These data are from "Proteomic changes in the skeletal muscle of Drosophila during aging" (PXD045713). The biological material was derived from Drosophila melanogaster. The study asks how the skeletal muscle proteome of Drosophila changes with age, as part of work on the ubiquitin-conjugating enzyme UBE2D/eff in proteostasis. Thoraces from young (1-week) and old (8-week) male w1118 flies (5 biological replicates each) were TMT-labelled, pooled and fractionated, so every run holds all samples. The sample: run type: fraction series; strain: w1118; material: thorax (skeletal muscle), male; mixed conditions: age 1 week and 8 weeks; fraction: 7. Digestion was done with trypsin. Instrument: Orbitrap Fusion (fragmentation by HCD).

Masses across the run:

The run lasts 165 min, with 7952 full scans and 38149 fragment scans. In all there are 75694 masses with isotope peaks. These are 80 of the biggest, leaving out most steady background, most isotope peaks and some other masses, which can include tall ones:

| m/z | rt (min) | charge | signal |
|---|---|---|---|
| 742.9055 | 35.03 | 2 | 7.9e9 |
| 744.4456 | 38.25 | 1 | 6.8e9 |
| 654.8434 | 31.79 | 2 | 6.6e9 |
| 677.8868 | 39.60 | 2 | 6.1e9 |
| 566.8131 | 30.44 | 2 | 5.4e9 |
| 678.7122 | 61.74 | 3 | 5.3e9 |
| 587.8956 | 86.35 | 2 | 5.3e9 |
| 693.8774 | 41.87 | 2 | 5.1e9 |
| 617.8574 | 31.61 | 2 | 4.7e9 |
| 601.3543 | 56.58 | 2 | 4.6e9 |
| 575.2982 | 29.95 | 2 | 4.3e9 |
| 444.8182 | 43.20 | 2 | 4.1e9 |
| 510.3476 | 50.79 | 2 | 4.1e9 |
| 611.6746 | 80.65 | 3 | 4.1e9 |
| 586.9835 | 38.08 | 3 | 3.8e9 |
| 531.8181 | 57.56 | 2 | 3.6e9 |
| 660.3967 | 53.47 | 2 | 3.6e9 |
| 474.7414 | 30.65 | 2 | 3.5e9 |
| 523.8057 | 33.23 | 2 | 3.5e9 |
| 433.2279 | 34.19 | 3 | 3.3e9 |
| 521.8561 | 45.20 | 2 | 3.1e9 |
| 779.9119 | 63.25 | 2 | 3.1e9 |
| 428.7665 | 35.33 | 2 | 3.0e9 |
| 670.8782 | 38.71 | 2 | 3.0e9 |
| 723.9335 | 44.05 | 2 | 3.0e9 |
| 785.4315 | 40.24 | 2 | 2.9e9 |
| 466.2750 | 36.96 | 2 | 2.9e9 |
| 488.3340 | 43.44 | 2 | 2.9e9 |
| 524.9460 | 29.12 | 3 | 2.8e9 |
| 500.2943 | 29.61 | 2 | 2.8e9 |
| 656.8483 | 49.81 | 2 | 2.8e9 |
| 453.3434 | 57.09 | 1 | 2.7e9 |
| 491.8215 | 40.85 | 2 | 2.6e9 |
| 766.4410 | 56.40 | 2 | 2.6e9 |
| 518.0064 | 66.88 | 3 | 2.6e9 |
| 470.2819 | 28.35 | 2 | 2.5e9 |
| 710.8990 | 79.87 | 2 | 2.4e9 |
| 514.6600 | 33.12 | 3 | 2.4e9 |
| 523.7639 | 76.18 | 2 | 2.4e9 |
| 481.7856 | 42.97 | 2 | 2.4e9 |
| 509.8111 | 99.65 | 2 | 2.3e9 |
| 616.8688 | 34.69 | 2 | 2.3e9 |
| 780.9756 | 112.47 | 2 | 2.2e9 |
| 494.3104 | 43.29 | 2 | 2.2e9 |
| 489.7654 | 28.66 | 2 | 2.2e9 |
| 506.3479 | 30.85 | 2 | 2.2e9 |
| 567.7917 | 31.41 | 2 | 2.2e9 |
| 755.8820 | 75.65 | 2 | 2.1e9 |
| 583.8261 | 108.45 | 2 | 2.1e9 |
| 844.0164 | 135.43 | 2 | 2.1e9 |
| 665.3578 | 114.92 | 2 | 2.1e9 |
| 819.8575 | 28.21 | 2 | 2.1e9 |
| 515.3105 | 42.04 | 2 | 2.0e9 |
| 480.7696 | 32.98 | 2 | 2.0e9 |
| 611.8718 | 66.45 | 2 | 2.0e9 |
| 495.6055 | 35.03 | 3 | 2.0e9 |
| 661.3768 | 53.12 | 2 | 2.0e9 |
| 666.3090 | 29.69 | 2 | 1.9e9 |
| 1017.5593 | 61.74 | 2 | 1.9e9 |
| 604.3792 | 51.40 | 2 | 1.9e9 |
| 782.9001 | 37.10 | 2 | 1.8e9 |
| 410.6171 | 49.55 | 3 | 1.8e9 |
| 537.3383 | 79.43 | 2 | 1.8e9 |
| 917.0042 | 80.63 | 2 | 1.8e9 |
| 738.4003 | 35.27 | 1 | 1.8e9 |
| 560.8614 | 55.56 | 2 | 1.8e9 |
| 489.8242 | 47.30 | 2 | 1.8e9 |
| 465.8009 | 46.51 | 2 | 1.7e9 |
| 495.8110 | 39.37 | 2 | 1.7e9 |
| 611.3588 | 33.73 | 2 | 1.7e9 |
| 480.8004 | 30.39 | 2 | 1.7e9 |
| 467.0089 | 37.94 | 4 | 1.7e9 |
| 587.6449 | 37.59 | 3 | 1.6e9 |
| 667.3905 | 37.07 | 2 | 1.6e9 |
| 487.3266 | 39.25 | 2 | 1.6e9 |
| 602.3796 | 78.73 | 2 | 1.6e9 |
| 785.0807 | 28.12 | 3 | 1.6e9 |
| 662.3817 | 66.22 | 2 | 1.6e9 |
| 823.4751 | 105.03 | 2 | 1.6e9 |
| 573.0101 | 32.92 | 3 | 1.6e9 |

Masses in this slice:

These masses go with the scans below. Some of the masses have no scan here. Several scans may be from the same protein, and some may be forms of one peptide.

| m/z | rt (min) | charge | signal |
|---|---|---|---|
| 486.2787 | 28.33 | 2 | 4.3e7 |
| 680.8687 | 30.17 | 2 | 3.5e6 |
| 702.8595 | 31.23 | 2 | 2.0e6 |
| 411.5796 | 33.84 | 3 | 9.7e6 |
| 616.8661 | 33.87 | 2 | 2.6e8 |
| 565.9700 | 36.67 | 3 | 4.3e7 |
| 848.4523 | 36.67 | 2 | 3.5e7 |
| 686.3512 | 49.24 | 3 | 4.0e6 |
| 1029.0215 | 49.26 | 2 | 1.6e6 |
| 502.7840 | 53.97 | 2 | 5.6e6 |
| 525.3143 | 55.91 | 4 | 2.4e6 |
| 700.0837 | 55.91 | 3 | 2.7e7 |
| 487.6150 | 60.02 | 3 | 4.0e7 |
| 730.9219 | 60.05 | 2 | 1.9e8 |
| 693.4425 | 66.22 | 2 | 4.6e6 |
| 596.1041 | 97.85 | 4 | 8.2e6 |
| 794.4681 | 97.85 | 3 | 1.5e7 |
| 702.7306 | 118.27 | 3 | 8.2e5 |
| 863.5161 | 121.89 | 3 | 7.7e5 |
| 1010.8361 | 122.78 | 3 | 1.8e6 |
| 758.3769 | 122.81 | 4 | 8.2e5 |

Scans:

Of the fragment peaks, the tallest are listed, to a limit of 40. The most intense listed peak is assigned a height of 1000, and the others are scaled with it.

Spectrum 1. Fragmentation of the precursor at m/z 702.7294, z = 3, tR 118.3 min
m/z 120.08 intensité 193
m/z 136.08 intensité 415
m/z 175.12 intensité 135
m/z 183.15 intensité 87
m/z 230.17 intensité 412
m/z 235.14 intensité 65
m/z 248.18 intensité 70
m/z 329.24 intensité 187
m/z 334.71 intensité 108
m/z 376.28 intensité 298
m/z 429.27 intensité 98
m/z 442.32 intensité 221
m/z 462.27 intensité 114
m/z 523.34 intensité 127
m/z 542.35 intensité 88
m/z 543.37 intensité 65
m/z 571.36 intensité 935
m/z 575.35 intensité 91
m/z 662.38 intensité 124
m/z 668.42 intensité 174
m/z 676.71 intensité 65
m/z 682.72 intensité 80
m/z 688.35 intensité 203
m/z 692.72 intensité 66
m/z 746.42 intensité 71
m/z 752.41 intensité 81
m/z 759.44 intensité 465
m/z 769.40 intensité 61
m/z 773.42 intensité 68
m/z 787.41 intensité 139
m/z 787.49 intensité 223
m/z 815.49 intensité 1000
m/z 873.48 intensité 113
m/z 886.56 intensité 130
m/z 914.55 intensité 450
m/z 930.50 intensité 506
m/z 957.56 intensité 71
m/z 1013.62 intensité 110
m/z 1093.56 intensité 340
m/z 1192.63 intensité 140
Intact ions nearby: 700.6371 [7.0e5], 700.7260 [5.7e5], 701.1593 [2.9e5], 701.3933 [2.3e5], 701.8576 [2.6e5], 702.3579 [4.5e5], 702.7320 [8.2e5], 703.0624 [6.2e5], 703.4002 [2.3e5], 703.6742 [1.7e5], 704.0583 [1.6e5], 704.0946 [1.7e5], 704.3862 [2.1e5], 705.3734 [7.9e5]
Explained peaks: immonium F (120.08), immonium Y (136.08), y1+ (175.12), cleaved tag (230.17), b1+ (329.24), b2+ (442.32), y4+ (462.27), a3+ (543.37), b3+ (571.36), y5+ (575.35), y6+ (662.38), b4+ (668.42), y7+ (759.44), a5+ (787.49), b5+ (815.49), y8+ (873.48), a6+ (886.56), b6+ (914.55), y9+ (930.50), b7+ (1013.62), y10+ (1093.56), y11+ (1192.63)
Top candidate: (tmt)-VIEPFVVYGNPSLSSIR, 0.99
From: RE33833p (RpL7-like, Q8SYU2)

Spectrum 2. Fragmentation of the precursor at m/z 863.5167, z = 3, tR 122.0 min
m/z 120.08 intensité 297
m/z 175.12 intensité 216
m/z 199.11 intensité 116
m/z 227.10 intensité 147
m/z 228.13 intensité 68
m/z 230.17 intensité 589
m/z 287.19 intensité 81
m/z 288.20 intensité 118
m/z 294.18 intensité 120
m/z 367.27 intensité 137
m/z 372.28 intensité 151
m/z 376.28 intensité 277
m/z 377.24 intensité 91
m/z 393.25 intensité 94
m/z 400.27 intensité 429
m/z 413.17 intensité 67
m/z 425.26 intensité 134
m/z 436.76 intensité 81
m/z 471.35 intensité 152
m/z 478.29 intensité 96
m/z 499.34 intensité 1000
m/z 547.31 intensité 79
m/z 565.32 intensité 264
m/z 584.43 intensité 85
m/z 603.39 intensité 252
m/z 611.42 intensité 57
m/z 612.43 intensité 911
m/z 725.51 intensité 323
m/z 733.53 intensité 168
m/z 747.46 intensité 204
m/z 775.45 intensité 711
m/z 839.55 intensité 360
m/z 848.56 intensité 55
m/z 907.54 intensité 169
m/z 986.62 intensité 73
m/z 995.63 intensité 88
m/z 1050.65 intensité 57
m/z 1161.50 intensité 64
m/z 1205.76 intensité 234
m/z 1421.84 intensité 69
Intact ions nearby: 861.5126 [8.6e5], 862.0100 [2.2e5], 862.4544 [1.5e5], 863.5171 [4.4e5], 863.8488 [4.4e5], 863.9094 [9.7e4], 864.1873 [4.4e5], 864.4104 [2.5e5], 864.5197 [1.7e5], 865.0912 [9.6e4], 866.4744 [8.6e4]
Explained peaks: immonium F (120.08), cleaved tag (230.17), PPV internal (294.18), y2++ (367.27), y1+ (376.28), b1+ (377.24), PPVV internal (393.25), b2+ (478.29), b3-H2O+ (547.31), b3+ (565.32), y6++ (603.39), y2+ (733.53), a5+ (747.46), b5+ (775.45), y3+ (848.56), y12++ (907.54), y4+ (995.63), y6+ (1205.76), y8+ (1421.84)
Top candidate: (tmt)-FTSPLPPVVSEPIFDK(tmt)K(tmt), 0.99
From: Embryonic polarity protein dorsal (dl, P15330)

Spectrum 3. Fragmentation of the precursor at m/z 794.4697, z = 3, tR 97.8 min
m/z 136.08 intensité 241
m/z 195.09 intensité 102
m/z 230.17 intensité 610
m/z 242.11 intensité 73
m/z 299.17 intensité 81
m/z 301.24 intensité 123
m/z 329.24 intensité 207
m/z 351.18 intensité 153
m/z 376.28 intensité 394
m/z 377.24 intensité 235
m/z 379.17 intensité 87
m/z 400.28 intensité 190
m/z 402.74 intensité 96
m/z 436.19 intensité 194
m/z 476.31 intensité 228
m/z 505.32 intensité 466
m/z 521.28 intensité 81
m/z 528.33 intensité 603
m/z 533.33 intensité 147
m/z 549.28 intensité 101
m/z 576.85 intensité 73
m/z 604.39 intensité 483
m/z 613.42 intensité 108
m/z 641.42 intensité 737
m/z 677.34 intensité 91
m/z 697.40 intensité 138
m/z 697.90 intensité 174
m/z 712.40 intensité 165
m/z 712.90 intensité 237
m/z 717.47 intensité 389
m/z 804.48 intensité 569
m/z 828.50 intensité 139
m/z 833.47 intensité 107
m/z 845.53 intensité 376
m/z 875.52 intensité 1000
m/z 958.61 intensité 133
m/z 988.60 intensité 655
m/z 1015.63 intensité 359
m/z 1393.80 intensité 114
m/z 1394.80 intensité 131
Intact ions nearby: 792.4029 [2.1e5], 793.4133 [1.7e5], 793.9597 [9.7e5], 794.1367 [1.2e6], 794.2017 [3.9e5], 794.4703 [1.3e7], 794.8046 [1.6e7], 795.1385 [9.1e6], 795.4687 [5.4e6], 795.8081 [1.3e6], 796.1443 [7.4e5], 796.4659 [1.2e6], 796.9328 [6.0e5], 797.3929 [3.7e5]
Explained peaks: immonium Y (136.08), HG internal (195.09), cleaved tag (230.17), PGS internal (242.11), GIQ internal (299.17), a1+ (301.24), b1+ (329.24), y1+ (376.28), PGSH internal (379.17), b2+ (400.28), PGSHG internal (436.19), y2+ (505.32), b3+ (528.33), PGSHGI internal (549.28), y8++ (576.85), y3+ (604.39), a4+ (613.42), b4+ (641.42), y11++ (697.40), y11++ iso1 (697.90), b12++ (712.40), b12++ iso1 (712.90), y4+ (717.47), b5+ (804.48), y5-NH3+ (828.50), y5+ (845.53), b6+ (875.52), y6+ (958.61), b7+ (988.60), y7+ (1015.63), y11+ (1393.80), y11+ iso1 (1394.80)
Top candidate: (tmt)-VAQIYALPGSHGIQLVEK(tmt), 0.99
From: Trifunctional purine biosynthetic protein adenosine-3 (Gart, P00967)

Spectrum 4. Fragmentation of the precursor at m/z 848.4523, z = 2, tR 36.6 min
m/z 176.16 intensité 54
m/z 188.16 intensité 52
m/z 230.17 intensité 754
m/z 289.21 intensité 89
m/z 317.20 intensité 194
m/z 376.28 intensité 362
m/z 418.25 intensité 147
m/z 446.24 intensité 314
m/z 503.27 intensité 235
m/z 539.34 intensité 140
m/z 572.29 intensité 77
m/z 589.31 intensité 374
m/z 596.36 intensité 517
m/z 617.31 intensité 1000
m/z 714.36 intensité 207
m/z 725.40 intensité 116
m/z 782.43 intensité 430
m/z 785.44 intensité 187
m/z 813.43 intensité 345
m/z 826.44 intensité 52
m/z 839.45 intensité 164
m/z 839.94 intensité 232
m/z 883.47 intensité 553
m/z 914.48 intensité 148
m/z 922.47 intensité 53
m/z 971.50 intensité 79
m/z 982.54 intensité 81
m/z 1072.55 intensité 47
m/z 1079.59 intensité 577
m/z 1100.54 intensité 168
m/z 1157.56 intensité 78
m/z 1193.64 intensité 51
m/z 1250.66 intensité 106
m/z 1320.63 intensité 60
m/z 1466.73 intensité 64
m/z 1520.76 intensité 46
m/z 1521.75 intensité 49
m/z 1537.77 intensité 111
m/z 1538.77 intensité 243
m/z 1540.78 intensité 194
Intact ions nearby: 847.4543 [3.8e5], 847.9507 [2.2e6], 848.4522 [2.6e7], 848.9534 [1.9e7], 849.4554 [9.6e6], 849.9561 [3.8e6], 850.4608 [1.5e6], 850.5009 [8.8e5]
Explained peaks: cleaved tag (230.17), a1+ (289.21), b1+ (317.20), y1+ (376.28), a2+ (418.25), b2+ (446.24), b3+ (503.27), y2+ (539.34), a4+ (589.31), y3+ (596.36), b4+ (617.31), b5+ (714.36), y4+ (725.40), y5+ (782.43), a6+ (785.44), b6+ (813.43), prec-H2O++ (839.45), prec-NH3++ (839.94), y6+ (883.47), b7+ (914.48), b8+ (971.50), y7+ (982.54), a9+ (1072.55), y8+ (1079.59), b9+ (1100.54), b10+ (1157.56), y9+ (1193.64), y10+ (1250.66), b11+ (1320.63)
Top candidate: (tmt)-SEGNPVTGEGYK(tmt), 0.99
From: Microtubule-associated protein Jupiter (Jupiter, Q9I7K0)

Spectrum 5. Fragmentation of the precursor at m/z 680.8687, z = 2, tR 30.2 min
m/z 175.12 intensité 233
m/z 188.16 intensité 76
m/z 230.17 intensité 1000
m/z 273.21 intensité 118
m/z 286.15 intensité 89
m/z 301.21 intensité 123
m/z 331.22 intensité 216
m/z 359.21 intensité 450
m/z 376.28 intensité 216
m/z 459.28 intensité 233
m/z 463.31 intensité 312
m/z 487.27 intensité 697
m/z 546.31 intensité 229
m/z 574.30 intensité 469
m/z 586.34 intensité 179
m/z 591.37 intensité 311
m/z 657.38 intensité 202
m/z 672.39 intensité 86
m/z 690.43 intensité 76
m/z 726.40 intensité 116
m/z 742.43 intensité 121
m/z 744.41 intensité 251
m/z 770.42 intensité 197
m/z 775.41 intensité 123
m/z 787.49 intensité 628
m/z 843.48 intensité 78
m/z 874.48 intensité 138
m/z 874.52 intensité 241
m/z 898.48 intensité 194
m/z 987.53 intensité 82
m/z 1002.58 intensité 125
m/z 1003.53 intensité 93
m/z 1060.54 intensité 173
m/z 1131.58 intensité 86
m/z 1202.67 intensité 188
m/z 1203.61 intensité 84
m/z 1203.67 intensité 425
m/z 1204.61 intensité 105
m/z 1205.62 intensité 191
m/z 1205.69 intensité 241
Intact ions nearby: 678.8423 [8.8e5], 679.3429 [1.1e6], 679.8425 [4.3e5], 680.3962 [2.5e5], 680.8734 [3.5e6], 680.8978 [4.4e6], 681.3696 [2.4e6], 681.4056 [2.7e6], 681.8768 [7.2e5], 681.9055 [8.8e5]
Explained peaks: y1+ (175.12), cleaved tag (230.17), a1+ (273.21), y2-NH3+ (286.15), b1+ (301.21), a3+ (459.28), b3+ (487.27), b4+ (586.34), b5+ (657.38), b6-H2O+ (726.40), b6+ (744.41), y8+ (775.41), b7+ (843.48), y9+ (874.48), b9+ (987.53), y11+ (1060.54)
Top candidate: (tmt)-AGEVASVSGAQR, 0.90
From: Ran-binding proteins 9/10 homolog (RanBPM, Q4Z8K6)

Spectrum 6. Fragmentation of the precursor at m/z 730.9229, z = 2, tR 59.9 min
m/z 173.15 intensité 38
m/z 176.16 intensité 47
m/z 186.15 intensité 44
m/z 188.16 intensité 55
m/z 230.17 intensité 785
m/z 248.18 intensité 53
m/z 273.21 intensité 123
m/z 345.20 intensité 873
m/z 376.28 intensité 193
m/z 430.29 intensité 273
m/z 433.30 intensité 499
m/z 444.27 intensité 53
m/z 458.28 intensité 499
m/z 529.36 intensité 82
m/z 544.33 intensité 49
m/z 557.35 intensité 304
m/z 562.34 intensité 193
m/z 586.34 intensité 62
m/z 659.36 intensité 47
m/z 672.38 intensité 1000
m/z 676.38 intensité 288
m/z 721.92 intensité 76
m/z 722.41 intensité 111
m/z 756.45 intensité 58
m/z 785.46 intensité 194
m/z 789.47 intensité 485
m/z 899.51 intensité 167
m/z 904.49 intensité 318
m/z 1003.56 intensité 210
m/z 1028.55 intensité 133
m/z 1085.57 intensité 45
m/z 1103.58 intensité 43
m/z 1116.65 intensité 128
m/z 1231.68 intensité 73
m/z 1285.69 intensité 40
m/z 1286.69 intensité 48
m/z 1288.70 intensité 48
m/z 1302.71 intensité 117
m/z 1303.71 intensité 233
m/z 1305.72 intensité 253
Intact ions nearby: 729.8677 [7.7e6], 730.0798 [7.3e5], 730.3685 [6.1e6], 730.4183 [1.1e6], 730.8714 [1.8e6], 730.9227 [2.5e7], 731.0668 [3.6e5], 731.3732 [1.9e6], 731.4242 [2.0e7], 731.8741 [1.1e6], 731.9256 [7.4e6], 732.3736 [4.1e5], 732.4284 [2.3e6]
Explained peaks: cleaved tag (230.17), b1+ (345.20), y1+ (376.28), a2+ (430.29), y2+ (433.30), b2+ (458.28), a3+ (529.36), y3-H2O+ (544.33), b3+ (557.35), y3+ (562.34), y4-NH3+ (659.36), b4+ (672.38), y4+ (676.38), prec-H2O++ (721.92), prec-NH3++ (722.41), b5+ (785.46), y5+ (789.47), b6+ (899.51), y6+ (904.49), y7+ (1003.56), b7+ (1028.55), b8+ (1085.57), y8+ (1116.65)
Top candidate: (tmt)-DIVDLNEGK(tmt), 0.99
From: Leukotriene A(4) hydrolase (pepCG10602, Q9VJ39)

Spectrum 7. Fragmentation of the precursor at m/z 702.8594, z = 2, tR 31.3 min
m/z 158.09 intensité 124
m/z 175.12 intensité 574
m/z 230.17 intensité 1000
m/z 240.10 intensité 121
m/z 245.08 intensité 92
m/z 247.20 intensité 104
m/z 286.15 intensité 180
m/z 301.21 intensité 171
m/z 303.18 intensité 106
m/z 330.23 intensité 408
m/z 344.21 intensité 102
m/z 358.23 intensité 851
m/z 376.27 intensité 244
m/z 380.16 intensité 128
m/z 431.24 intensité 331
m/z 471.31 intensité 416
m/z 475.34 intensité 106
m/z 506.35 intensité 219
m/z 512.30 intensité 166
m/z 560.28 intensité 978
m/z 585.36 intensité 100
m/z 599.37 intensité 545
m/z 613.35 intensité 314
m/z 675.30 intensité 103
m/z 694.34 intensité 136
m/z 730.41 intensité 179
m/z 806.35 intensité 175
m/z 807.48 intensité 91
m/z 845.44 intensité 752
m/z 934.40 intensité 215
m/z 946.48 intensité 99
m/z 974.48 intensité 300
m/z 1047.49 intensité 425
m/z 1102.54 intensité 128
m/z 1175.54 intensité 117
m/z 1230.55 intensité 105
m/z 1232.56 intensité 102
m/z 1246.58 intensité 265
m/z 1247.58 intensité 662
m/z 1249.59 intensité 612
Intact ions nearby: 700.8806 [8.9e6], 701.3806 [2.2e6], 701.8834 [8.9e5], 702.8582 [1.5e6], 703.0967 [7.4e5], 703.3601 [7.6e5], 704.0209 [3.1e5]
Explained peaks: y1-NH3+ (158.09), y1+ (175.12), cleaved tag (230.17), DE internal (245.08), y2-NH3+ (286.15), y2+ (303.18), a1+ (330.23), b1+ (358.23), y3+ (431.24), b2+ (471.31), y4+ (560.28), b3+ (599.37), y5+ (675.30), prec-NH3++ (694.34), b4+ (730.41), y6+ (806.35), b5+ (845.44), y7+ (934.40), a6+ (946.48), b6+ (974.48), y8+ (1047.49), b7+ (1102.54)
Top candidate: (tmt)-QLQMDEQQR, 0.99
From: Rab11 interacting protein, isoform A (Rip11, Q9VWS3)

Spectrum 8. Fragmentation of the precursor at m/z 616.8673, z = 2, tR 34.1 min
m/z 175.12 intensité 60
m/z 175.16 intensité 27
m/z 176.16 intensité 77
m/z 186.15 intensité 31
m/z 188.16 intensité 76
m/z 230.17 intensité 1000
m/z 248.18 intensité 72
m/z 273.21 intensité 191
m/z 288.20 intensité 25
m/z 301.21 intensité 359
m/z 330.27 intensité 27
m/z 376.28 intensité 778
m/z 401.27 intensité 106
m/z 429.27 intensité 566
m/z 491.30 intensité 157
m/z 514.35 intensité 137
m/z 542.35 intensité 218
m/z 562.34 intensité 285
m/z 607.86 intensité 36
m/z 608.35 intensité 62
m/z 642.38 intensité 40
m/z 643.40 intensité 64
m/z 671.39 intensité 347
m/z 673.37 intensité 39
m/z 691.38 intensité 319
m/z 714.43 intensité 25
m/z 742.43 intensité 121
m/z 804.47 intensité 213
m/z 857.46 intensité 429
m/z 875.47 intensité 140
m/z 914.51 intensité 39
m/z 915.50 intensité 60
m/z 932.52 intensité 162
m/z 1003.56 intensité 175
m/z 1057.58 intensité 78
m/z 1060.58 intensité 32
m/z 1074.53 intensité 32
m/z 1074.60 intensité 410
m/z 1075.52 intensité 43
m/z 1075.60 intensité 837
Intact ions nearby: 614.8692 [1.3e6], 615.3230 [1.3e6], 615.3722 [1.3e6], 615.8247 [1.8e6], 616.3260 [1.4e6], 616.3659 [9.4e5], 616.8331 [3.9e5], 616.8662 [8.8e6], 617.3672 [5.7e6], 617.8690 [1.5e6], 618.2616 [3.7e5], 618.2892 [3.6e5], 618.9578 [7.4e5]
Explained peaks: cleaved tag (230.17), a1+ (273.21), b1+ (301.21), y1+ (376.28), a2+ (401.27), b2+ (429.27), y2+ (491.30), a3+ (514.35), b3+ (542.35), y3+ (562.34), prec-H2O++ (607.86), prec-NH3++ (608.35), a4+ (643.40), b4+ (671.39), y4-H2O+ (673.37), y4+ (691.38), a5+ (714.43), b5+ (742.43), y5+ (804.47), b6+ (857.46), y6-H2O+ (914.51), y6-NH3+ (915.50), y6+ (932.52)
Top candidate: (tmt)-AQIEADK(tmt), 0.99
From: Trifunctional purine biosynthetic protein adenosine-3 (Gart, P00967)

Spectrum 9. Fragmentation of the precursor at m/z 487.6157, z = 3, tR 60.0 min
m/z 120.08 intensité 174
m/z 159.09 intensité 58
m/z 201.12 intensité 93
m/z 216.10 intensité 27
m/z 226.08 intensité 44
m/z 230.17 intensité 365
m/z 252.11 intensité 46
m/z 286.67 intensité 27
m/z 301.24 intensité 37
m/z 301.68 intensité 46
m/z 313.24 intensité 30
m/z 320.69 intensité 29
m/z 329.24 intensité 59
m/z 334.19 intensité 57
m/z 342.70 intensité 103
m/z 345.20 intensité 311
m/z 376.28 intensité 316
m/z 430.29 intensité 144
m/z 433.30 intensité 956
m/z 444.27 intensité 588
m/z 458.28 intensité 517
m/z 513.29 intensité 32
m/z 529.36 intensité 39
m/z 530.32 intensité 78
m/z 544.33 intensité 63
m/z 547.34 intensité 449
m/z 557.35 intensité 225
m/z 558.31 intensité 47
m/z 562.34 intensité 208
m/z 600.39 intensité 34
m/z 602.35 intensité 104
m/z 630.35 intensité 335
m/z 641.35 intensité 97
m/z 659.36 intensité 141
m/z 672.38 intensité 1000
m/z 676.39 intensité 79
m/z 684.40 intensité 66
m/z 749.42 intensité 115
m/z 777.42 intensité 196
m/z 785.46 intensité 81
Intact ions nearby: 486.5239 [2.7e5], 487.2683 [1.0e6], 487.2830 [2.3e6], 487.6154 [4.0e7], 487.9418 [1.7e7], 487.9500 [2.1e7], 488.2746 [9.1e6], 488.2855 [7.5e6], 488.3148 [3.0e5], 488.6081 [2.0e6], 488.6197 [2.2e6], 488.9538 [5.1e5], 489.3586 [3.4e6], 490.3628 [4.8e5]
The same neutral mass as scan 6, in a different charge state and at about the same time. Recurring here: scan 6's b2+, b3+, b4+, b5+, y1+, y2+, y3+ and y4+.
Explained peaks: cleaved tag (230.17), b1+ (345.20), y1+ (376.28), a2+ (430.29), y2+ (433.30), b2+ (458.28), a3+ (529.36), y3-H2O+ (544.33), b3+ (557.35), y3+ (562.34), y4-NH3+ (659.36), b4+ (672.38), y4+ (676.39), b5+ (785.46)
Top candidate: (tmt)-DIVDLNEGK(tmt), 0.99
From: Leukotriene A(4) hydrolase (pepCG10602, Q9VJ39)
Likely also present: (tmt)-VDWFHNGK(tmt) (3+, m/z 487.61): b2+ (444.27), y3+ (547.34), b3+ (630.35), y4+ (684.40), b4+ (777.42)

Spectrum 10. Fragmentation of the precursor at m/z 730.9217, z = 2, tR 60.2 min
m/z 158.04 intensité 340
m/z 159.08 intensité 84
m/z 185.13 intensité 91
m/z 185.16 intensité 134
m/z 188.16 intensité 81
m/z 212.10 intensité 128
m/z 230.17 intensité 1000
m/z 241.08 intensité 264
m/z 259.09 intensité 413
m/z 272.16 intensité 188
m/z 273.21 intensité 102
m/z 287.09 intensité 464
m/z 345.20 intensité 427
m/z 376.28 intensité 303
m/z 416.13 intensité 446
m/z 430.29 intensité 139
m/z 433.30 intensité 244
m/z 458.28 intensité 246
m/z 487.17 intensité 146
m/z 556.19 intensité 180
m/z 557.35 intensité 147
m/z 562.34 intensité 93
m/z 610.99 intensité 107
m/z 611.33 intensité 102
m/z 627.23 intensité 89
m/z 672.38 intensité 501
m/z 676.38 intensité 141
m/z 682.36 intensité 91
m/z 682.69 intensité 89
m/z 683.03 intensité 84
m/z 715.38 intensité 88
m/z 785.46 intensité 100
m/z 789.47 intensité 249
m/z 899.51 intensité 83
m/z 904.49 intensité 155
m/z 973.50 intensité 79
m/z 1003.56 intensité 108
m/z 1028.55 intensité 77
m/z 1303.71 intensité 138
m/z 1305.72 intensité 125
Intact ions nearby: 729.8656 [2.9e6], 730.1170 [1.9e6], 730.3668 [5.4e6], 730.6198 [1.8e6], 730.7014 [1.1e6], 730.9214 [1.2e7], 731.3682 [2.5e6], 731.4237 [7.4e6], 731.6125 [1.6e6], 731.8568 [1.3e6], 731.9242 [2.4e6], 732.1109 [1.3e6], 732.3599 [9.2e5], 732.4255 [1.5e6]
Same precursor as scan 6 and at about the same time. Shared peaks include scan 6's b7+, y1+, y2+, y3+, y4+, y5+, y6+ and y7+.
Explained peaks: cleaved tag (230.17), b1+ (345.20), y1+ (376.28), a2+ (430.29), y2+ (433.30), b2+ (458.28), b3+ (557.35), y3+ (562.34), b4+ (672.38), y4+ (676.38), b5+ (785.46), y5+ (789.47), b6+ (899.51), y6+ (904.49), y7+ (1003.56), b7+ (1028.55)
Top candidate: (tmt)-DIVDLNEGK(tmt), 0.99
From: Leukotriene A(4) hydrolase (pepCG10602, Q9VJ39)

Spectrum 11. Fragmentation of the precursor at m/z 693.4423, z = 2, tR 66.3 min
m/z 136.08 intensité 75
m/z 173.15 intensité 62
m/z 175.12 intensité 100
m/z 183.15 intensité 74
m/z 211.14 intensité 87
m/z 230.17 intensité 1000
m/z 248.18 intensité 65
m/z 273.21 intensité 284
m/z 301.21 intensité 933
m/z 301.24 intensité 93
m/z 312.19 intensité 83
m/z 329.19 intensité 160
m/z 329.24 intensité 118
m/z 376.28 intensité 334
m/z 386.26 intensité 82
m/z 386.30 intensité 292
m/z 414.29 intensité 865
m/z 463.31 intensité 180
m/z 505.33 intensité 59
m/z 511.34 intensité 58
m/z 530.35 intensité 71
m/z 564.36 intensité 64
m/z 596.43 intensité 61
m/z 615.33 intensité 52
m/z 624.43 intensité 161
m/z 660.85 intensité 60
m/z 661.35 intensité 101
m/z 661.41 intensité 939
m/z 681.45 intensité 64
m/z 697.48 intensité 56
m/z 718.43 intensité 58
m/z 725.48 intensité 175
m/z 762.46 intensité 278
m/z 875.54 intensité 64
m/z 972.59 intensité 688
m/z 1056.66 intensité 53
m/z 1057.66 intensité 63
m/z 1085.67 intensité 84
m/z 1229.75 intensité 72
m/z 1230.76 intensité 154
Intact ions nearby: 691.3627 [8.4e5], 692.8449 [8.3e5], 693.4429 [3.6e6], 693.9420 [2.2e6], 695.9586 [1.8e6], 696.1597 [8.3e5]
Explained peaks: LP-CO internal (183.15), LP internal (211.14), cleaved tag (230.17), a1+ (273.21), b1+ (301.21), PLT internal (312.19), y1+ (376.28), a2+ (386.30), b2+ (414.29), y2+ (463.31), b3+ (511.34), y3+ (564.36), a4+ (596.43), b4+ (624.43), y4+ (661.41), a5+ (697.48), b5+ (725.48), y5+ (762.46), y6+ (875.54), y7+ (972.59), y8+ (1085.67)
Top candidate: (tmt)-ALPLTPTSK(tmt), 0.99
From: NINAD (ninaD, Q8I7X2)

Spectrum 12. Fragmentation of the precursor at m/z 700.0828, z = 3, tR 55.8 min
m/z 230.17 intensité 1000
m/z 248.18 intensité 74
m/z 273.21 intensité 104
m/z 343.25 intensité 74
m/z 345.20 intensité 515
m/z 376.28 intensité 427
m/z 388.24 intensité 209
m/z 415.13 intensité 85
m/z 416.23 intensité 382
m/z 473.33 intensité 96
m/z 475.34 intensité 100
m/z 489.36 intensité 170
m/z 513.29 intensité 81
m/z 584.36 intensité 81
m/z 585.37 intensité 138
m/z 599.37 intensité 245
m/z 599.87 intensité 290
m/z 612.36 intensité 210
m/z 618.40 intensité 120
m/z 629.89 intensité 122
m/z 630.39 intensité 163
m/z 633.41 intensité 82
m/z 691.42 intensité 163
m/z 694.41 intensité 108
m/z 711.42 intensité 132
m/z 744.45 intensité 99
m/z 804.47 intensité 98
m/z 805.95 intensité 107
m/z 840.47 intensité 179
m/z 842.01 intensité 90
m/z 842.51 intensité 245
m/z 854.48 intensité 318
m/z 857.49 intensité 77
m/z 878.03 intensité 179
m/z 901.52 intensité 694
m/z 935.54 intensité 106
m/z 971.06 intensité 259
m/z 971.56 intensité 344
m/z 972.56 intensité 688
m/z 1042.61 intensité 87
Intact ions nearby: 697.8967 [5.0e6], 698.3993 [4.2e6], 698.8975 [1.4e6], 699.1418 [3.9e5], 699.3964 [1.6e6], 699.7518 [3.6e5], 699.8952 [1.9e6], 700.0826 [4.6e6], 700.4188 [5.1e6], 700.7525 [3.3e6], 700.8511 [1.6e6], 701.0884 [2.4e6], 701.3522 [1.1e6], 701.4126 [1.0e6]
Explained peaks: cleaved tag (230.17), b1+ (345.20), y1+ (376.28), a2+ (388.24), b2+ (416.23), y2+ (489.36), b3+ (513.29), a4+ (584.36), b7++ (599.37), b7++ iso1 (599.87), b4+ (612.36), y3+ (618.40), y7++ (629.89), y7++ iso1 (630.39), y8++ (694.41), b5+ (711.42), y5+ (804.47), b6+ (840.47), y11++ (842.01), y6+ (901.52)
Top candidate: (tmt)-DAPVVEK(tmt)PGEELK(tmt), 0.99
From: LD08826p (Dmel\CG12935, Q7JW07)

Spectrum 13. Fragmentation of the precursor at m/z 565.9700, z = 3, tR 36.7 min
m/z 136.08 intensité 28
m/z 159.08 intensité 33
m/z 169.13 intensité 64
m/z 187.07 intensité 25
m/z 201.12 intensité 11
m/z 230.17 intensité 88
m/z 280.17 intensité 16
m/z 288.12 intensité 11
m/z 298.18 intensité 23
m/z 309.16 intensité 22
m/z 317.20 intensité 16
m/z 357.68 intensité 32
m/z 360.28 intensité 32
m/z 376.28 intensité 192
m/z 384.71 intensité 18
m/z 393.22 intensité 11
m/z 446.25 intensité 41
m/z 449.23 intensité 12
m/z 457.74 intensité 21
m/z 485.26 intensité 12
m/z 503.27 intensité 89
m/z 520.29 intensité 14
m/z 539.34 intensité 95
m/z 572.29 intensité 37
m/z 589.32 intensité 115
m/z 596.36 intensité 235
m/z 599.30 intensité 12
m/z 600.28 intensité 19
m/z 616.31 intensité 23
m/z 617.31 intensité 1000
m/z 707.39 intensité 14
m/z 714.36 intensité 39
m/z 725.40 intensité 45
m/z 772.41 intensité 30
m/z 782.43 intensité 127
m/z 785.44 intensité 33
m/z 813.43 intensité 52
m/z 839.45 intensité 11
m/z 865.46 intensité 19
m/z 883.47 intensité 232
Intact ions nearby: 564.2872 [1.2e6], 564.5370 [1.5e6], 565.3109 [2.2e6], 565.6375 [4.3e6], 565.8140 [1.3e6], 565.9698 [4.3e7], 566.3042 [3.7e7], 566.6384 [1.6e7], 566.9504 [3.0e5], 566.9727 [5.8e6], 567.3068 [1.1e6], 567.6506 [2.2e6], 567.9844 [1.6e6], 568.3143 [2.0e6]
Same neutral mass as scan 4, at another charge and at about the same time. Recurring here: that scan's b5+, b6+, y1+, y2+, y3+, y4+, y5+ and y6+.
Explained peaks: immonium Y (136.08), TG internal (159.08), EG internal (187.07), VT internal (201.12), cleaved tag (230.17), PVT-H2O internal (280.17), TGE internal (288.12), PVT internal (298.18), b1+ (317.20), y1+ (376.28), b2+ (446.25), b3-H2O+ (485.26), b3+ (503.27), y2+ (539.34), a4+ (589.32), y3+ (596.36), b4-H2O+ (599.30), b4-NH3+ (600.28), b4+ (617.31), y4-H2O+ (707.39), b5+ (714.36), y4+ (725.40), y5+ (782.43), a6+ (785.44), b6+ (813.43), y6-H2O+ (865.46), y6+ (883.47)
Top candidate: (tmt)-SEGNPVTGEGYK(tmt), 0.99
From: Microtubule-associated protein Jupiter (Jupiter, Q9I7K0)

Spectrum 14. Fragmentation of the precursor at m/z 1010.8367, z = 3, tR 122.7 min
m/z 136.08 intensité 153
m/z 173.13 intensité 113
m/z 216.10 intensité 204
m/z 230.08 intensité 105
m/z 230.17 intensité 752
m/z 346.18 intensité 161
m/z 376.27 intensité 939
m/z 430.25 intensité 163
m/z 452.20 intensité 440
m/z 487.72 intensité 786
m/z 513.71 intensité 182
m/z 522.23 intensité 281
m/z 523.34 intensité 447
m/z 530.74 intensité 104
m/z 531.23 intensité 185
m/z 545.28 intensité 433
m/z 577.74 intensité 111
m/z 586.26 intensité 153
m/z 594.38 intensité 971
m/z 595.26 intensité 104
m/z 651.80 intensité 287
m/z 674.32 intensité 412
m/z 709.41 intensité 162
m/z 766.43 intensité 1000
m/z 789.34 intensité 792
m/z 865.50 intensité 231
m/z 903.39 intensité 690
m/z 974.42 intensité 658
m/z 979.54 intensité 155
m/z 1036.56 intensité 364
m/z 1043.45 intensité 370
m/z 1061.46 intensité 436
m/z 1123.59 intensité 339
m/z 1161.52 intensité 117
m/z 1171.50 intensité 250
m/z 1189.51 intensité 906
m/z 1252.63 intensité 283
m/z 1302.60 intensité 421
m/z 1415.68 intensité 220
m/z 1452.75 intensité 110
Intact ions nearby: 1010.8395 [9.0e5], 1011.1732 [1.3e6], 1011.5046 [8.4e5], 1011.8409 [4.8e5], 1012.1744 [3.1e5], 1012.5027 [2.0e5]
Explained peaks: immonium Y (136.08), SQ internal (216.10), DN internal (230.08), cleaved tag (230.17), y1+ (376.27), b2+ (430.25), y2+ (523.34), b3+ (545.28), y3+ (594.38), b4+ (674.32), y4+ (709.41), y5+ (766.43), b5+ (789.34), y6+ (865.50), b6+ (903.39), b7+ (974.42), y7+ (979.54), y8+ (1036.56), b8-H2O+ (1043.45), b8+ (1061.46), y9+ (1123.59), a9+ (1161.52), b9-H2O+ (1171.50), b9+ (1189.51), y10+ (1252.63), b10+ (1302.60), b11+ (1415.68), y12+ (1452.75)
Top candidate: (tmt)-AEDEDNASQILYSIESGNVGDAFK(tmt), 0.99
From: DE-cadherin (shg, Q24298)

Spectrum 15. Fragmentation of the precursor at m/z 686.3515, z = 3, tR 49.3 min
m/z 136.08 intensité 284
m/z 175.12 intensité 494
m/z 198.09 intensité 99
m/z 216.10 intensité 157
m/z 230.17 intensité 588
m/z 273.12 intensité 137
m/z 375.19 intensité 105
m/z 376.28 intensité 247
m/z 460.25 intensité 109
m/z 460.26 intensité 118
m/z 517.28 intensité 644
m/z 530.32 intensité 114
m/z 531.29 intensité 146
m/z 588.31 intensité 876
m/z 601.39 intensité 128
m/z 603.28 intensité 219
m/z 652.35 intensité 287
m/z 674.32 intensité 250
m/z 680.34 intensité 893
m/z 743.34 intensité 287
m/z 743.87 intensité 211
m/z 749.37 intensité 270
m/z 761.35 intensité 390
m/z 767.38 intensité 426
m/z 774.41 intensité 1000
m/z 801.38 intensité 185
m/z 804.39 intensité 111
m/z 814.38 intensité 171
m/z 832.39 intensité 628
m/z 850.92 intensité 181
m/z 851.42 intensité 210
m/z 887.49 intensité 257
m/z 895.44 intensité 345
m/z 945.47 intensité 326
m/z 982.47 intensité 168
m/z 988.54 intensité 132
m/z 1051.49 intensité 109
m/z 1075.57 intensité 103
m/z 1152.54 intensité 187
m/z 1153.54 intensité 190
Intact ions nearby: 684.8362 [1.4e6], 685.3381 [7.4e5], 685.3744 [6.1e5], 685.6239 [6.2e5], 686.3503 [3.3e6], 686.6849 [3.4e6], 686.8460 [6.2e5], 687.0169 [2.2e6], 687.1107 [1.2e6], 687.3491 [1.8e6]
Explained peaks: immonium Y (136.08), y1+ (175.12), SQ-H2O internal (198.09), SQ internal (216.10), cleaved tag (230.17), y2-NH3+ (273.12), y4+ (460.25), b2+ (460.26), b3+ (517.28), y5+ (531.29), y6+ (588.31), a4+ (652.35), b4+ (680.34), b5-H2O+ (749.37), b5+ (767.38), y8+ (774.41), y9+ (887.49), b6+ (895.44), b7+ (982.47), y10+ (988.54), b8-H2O+ (1051.49), y11+ (1075.57), b9-H2O+ (1152.54), b9-H2O+ iso1 (1153.54)
Top candidate: (tmt)-TEGYSQSSTISVGAGLDR, 0.99
From: Embryonic polarity protein dorsal (dl, P15330)

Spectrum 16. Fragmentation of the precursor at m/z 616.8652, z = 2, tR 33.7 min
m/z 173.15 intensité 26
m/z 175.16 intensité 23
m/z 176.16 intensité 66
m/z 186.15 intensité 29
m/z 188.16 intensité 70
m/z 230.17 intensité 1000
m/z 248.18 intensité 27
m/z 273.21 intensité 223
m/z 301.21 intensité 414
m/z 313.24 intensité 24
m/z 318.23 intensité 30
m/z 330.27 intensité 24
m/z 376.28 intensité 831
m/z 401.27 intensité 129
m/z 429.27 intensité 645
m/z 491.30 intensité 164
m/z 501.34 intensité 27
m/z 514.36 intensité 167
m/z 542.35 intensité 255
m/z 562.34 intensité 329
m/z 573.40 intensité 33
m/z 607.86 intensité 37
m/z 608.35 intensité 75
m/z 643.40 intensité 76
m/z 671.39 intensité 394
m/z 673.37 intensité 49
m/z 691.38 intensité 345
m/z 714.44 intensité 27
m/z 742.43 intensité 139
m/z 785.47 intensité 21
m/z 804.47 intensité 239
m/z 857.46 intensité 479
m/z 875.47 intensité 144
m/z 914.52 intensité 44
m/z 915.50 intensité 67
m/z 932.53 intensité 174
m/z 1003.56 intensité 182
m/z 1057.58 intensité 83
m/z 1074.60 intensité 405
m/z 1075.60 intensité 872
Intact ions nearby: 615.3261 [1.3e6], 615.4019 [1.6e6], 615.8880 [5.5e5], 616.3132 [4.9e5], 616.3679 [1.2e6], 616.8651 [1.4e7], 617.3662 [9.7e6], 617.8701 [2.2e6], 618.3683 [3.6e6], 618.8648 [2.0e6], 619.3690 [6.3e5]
Same precursor as scan 8 and at about the same time. The peaks in common include scan 8's b5+, b6+, y1+, y2+, y3+, y4+, y5+ and y6+.
Explained peaks: cleaved tag (230.17), a1+ (273.21), b1+ (301.21), y1+ (376.28), a2+ (401.27), b2+ (429.27), y2+ (491.30), a3+ (514.36), b3+ (542.35), y3+ (562.34), prec-H2O++ (607.86), prec-NH3++ (608.35), a4+ (643.40), b4+ (671.39), y4-H2O+ (673.37), y4+ (691.38), a5+ (714.44), b5+ (742.43), y5+ (804.47), b6+ (857.46), y6-H2O+ (914.52), y6-NH3+ (915.50), y6+ (932.53)
Top candidate: (tmt)-AQIEADK(tmt), 0.99
From: Trifunctional purine biosynthetic protein adenosine-3 (Gart, P00967)

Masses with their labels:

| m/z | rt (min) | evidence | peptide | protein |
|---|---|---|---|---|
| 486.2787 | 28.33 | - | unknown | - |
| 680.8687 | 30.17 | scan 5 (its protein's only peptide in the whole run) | (tmt)-AGEVASVSGAQR | RanBPM (rests on one peptide) |
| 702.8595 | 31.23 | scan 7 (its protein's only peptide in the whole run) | (tmt)-QLQMDEQQR | Rip11 (rests on one peptide) |
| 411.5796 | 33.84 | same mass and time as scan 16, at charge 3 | (tmt)-AQIEADK(tmt) | Gart |
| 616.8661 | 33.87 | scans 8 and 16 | (tmt)-AQIEADK(tmt) | Gart |
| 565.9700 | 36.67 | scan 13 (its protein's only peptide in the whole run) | (tmt)-SEGNPVTGEGYK(tmt) | Jupiter (rests on one peptide) |
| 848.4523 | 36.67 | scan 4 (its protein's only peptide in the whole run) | (tmt)-SEGNPVTGEGYK(tmt) | Jupiter (rests on one peptide) |
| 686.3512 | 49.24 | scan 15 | (tmt)-TEGYSQSSTISVGAGLDR | dl |
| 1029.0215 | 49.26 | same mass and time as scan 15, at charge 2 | (tmt)-TEGYSQSSTISVGAGLDR | dl |
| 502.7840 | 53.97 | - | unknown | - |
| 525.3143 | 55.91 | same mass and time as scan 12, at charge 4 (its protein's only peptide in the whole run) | (tmt)-DAPVVEK(tmt)PGEELK(tmt) | LD08826p (Q7JW07) (rests on one peptide) |
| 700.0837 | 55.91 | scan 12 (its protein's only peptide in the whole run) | (tmt)-DAPVVEK(tmt)PGEELK(tmt) | LD08826p (Q7JW07) (rests on one peptide) |
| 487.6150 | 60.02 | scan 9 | (tmt)-DIVDLNEGK(tmt) | Leukotriene A(4) hydrolase (Q9VJ39) |
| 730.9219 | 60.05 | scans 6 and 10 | (tmt)-DIVDLNEGK(tmt) | Leukotriene A(4) hydrolase (Q9VJ39) |
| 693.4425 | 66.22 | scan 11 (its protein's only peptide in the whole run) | (tmt)-ALPLTPTSK(tmt) | ninaD (rests on one peptide) |
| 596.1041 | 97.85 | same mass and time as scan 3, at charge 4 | (tmt)-VAQIYALPGSHGIQLVEK(tmt) | Gart |
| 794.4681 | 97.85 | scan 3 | (tmt)-VAQIYALPGSHGIQLVEK(tmt) | Gart |
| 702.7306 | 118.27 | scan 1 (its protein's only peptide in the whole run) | (tmt)-VIEPFVVYGNPSLSSIR | RpL7-like (rests on one peptide) |
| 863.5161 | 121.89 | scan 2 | (tmt)-FTSPLPPVVSEPIFDK(tmt)K(tmt) | dl |
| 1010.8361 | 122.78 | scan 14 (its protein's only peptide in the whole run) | (tmt)-AEDEDNASQILYSIESGNVGDAFK(tmt) | shg (rests on one peptide) |
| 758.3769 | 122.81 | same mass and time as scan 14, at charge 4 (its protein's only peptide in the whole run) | (tmt)-AEDEDNASQILYSIESGNVGDAFK(tmt) | shg (rests on one peptide) |

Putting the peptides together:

- Scans 2 and 15: 2 peptides of Embryonic polarity protein dorsal (dl, P15330). These scans cover residues 204-220 and 880-897 of its 999 residues.
- Scans 3, 8 and 16: 2 peptides of Trifunctional purine biosynthetic protein adenosine-3 (Gart, P00967). These scans cover residues 27-44 and 104-110 of its 1353 residues.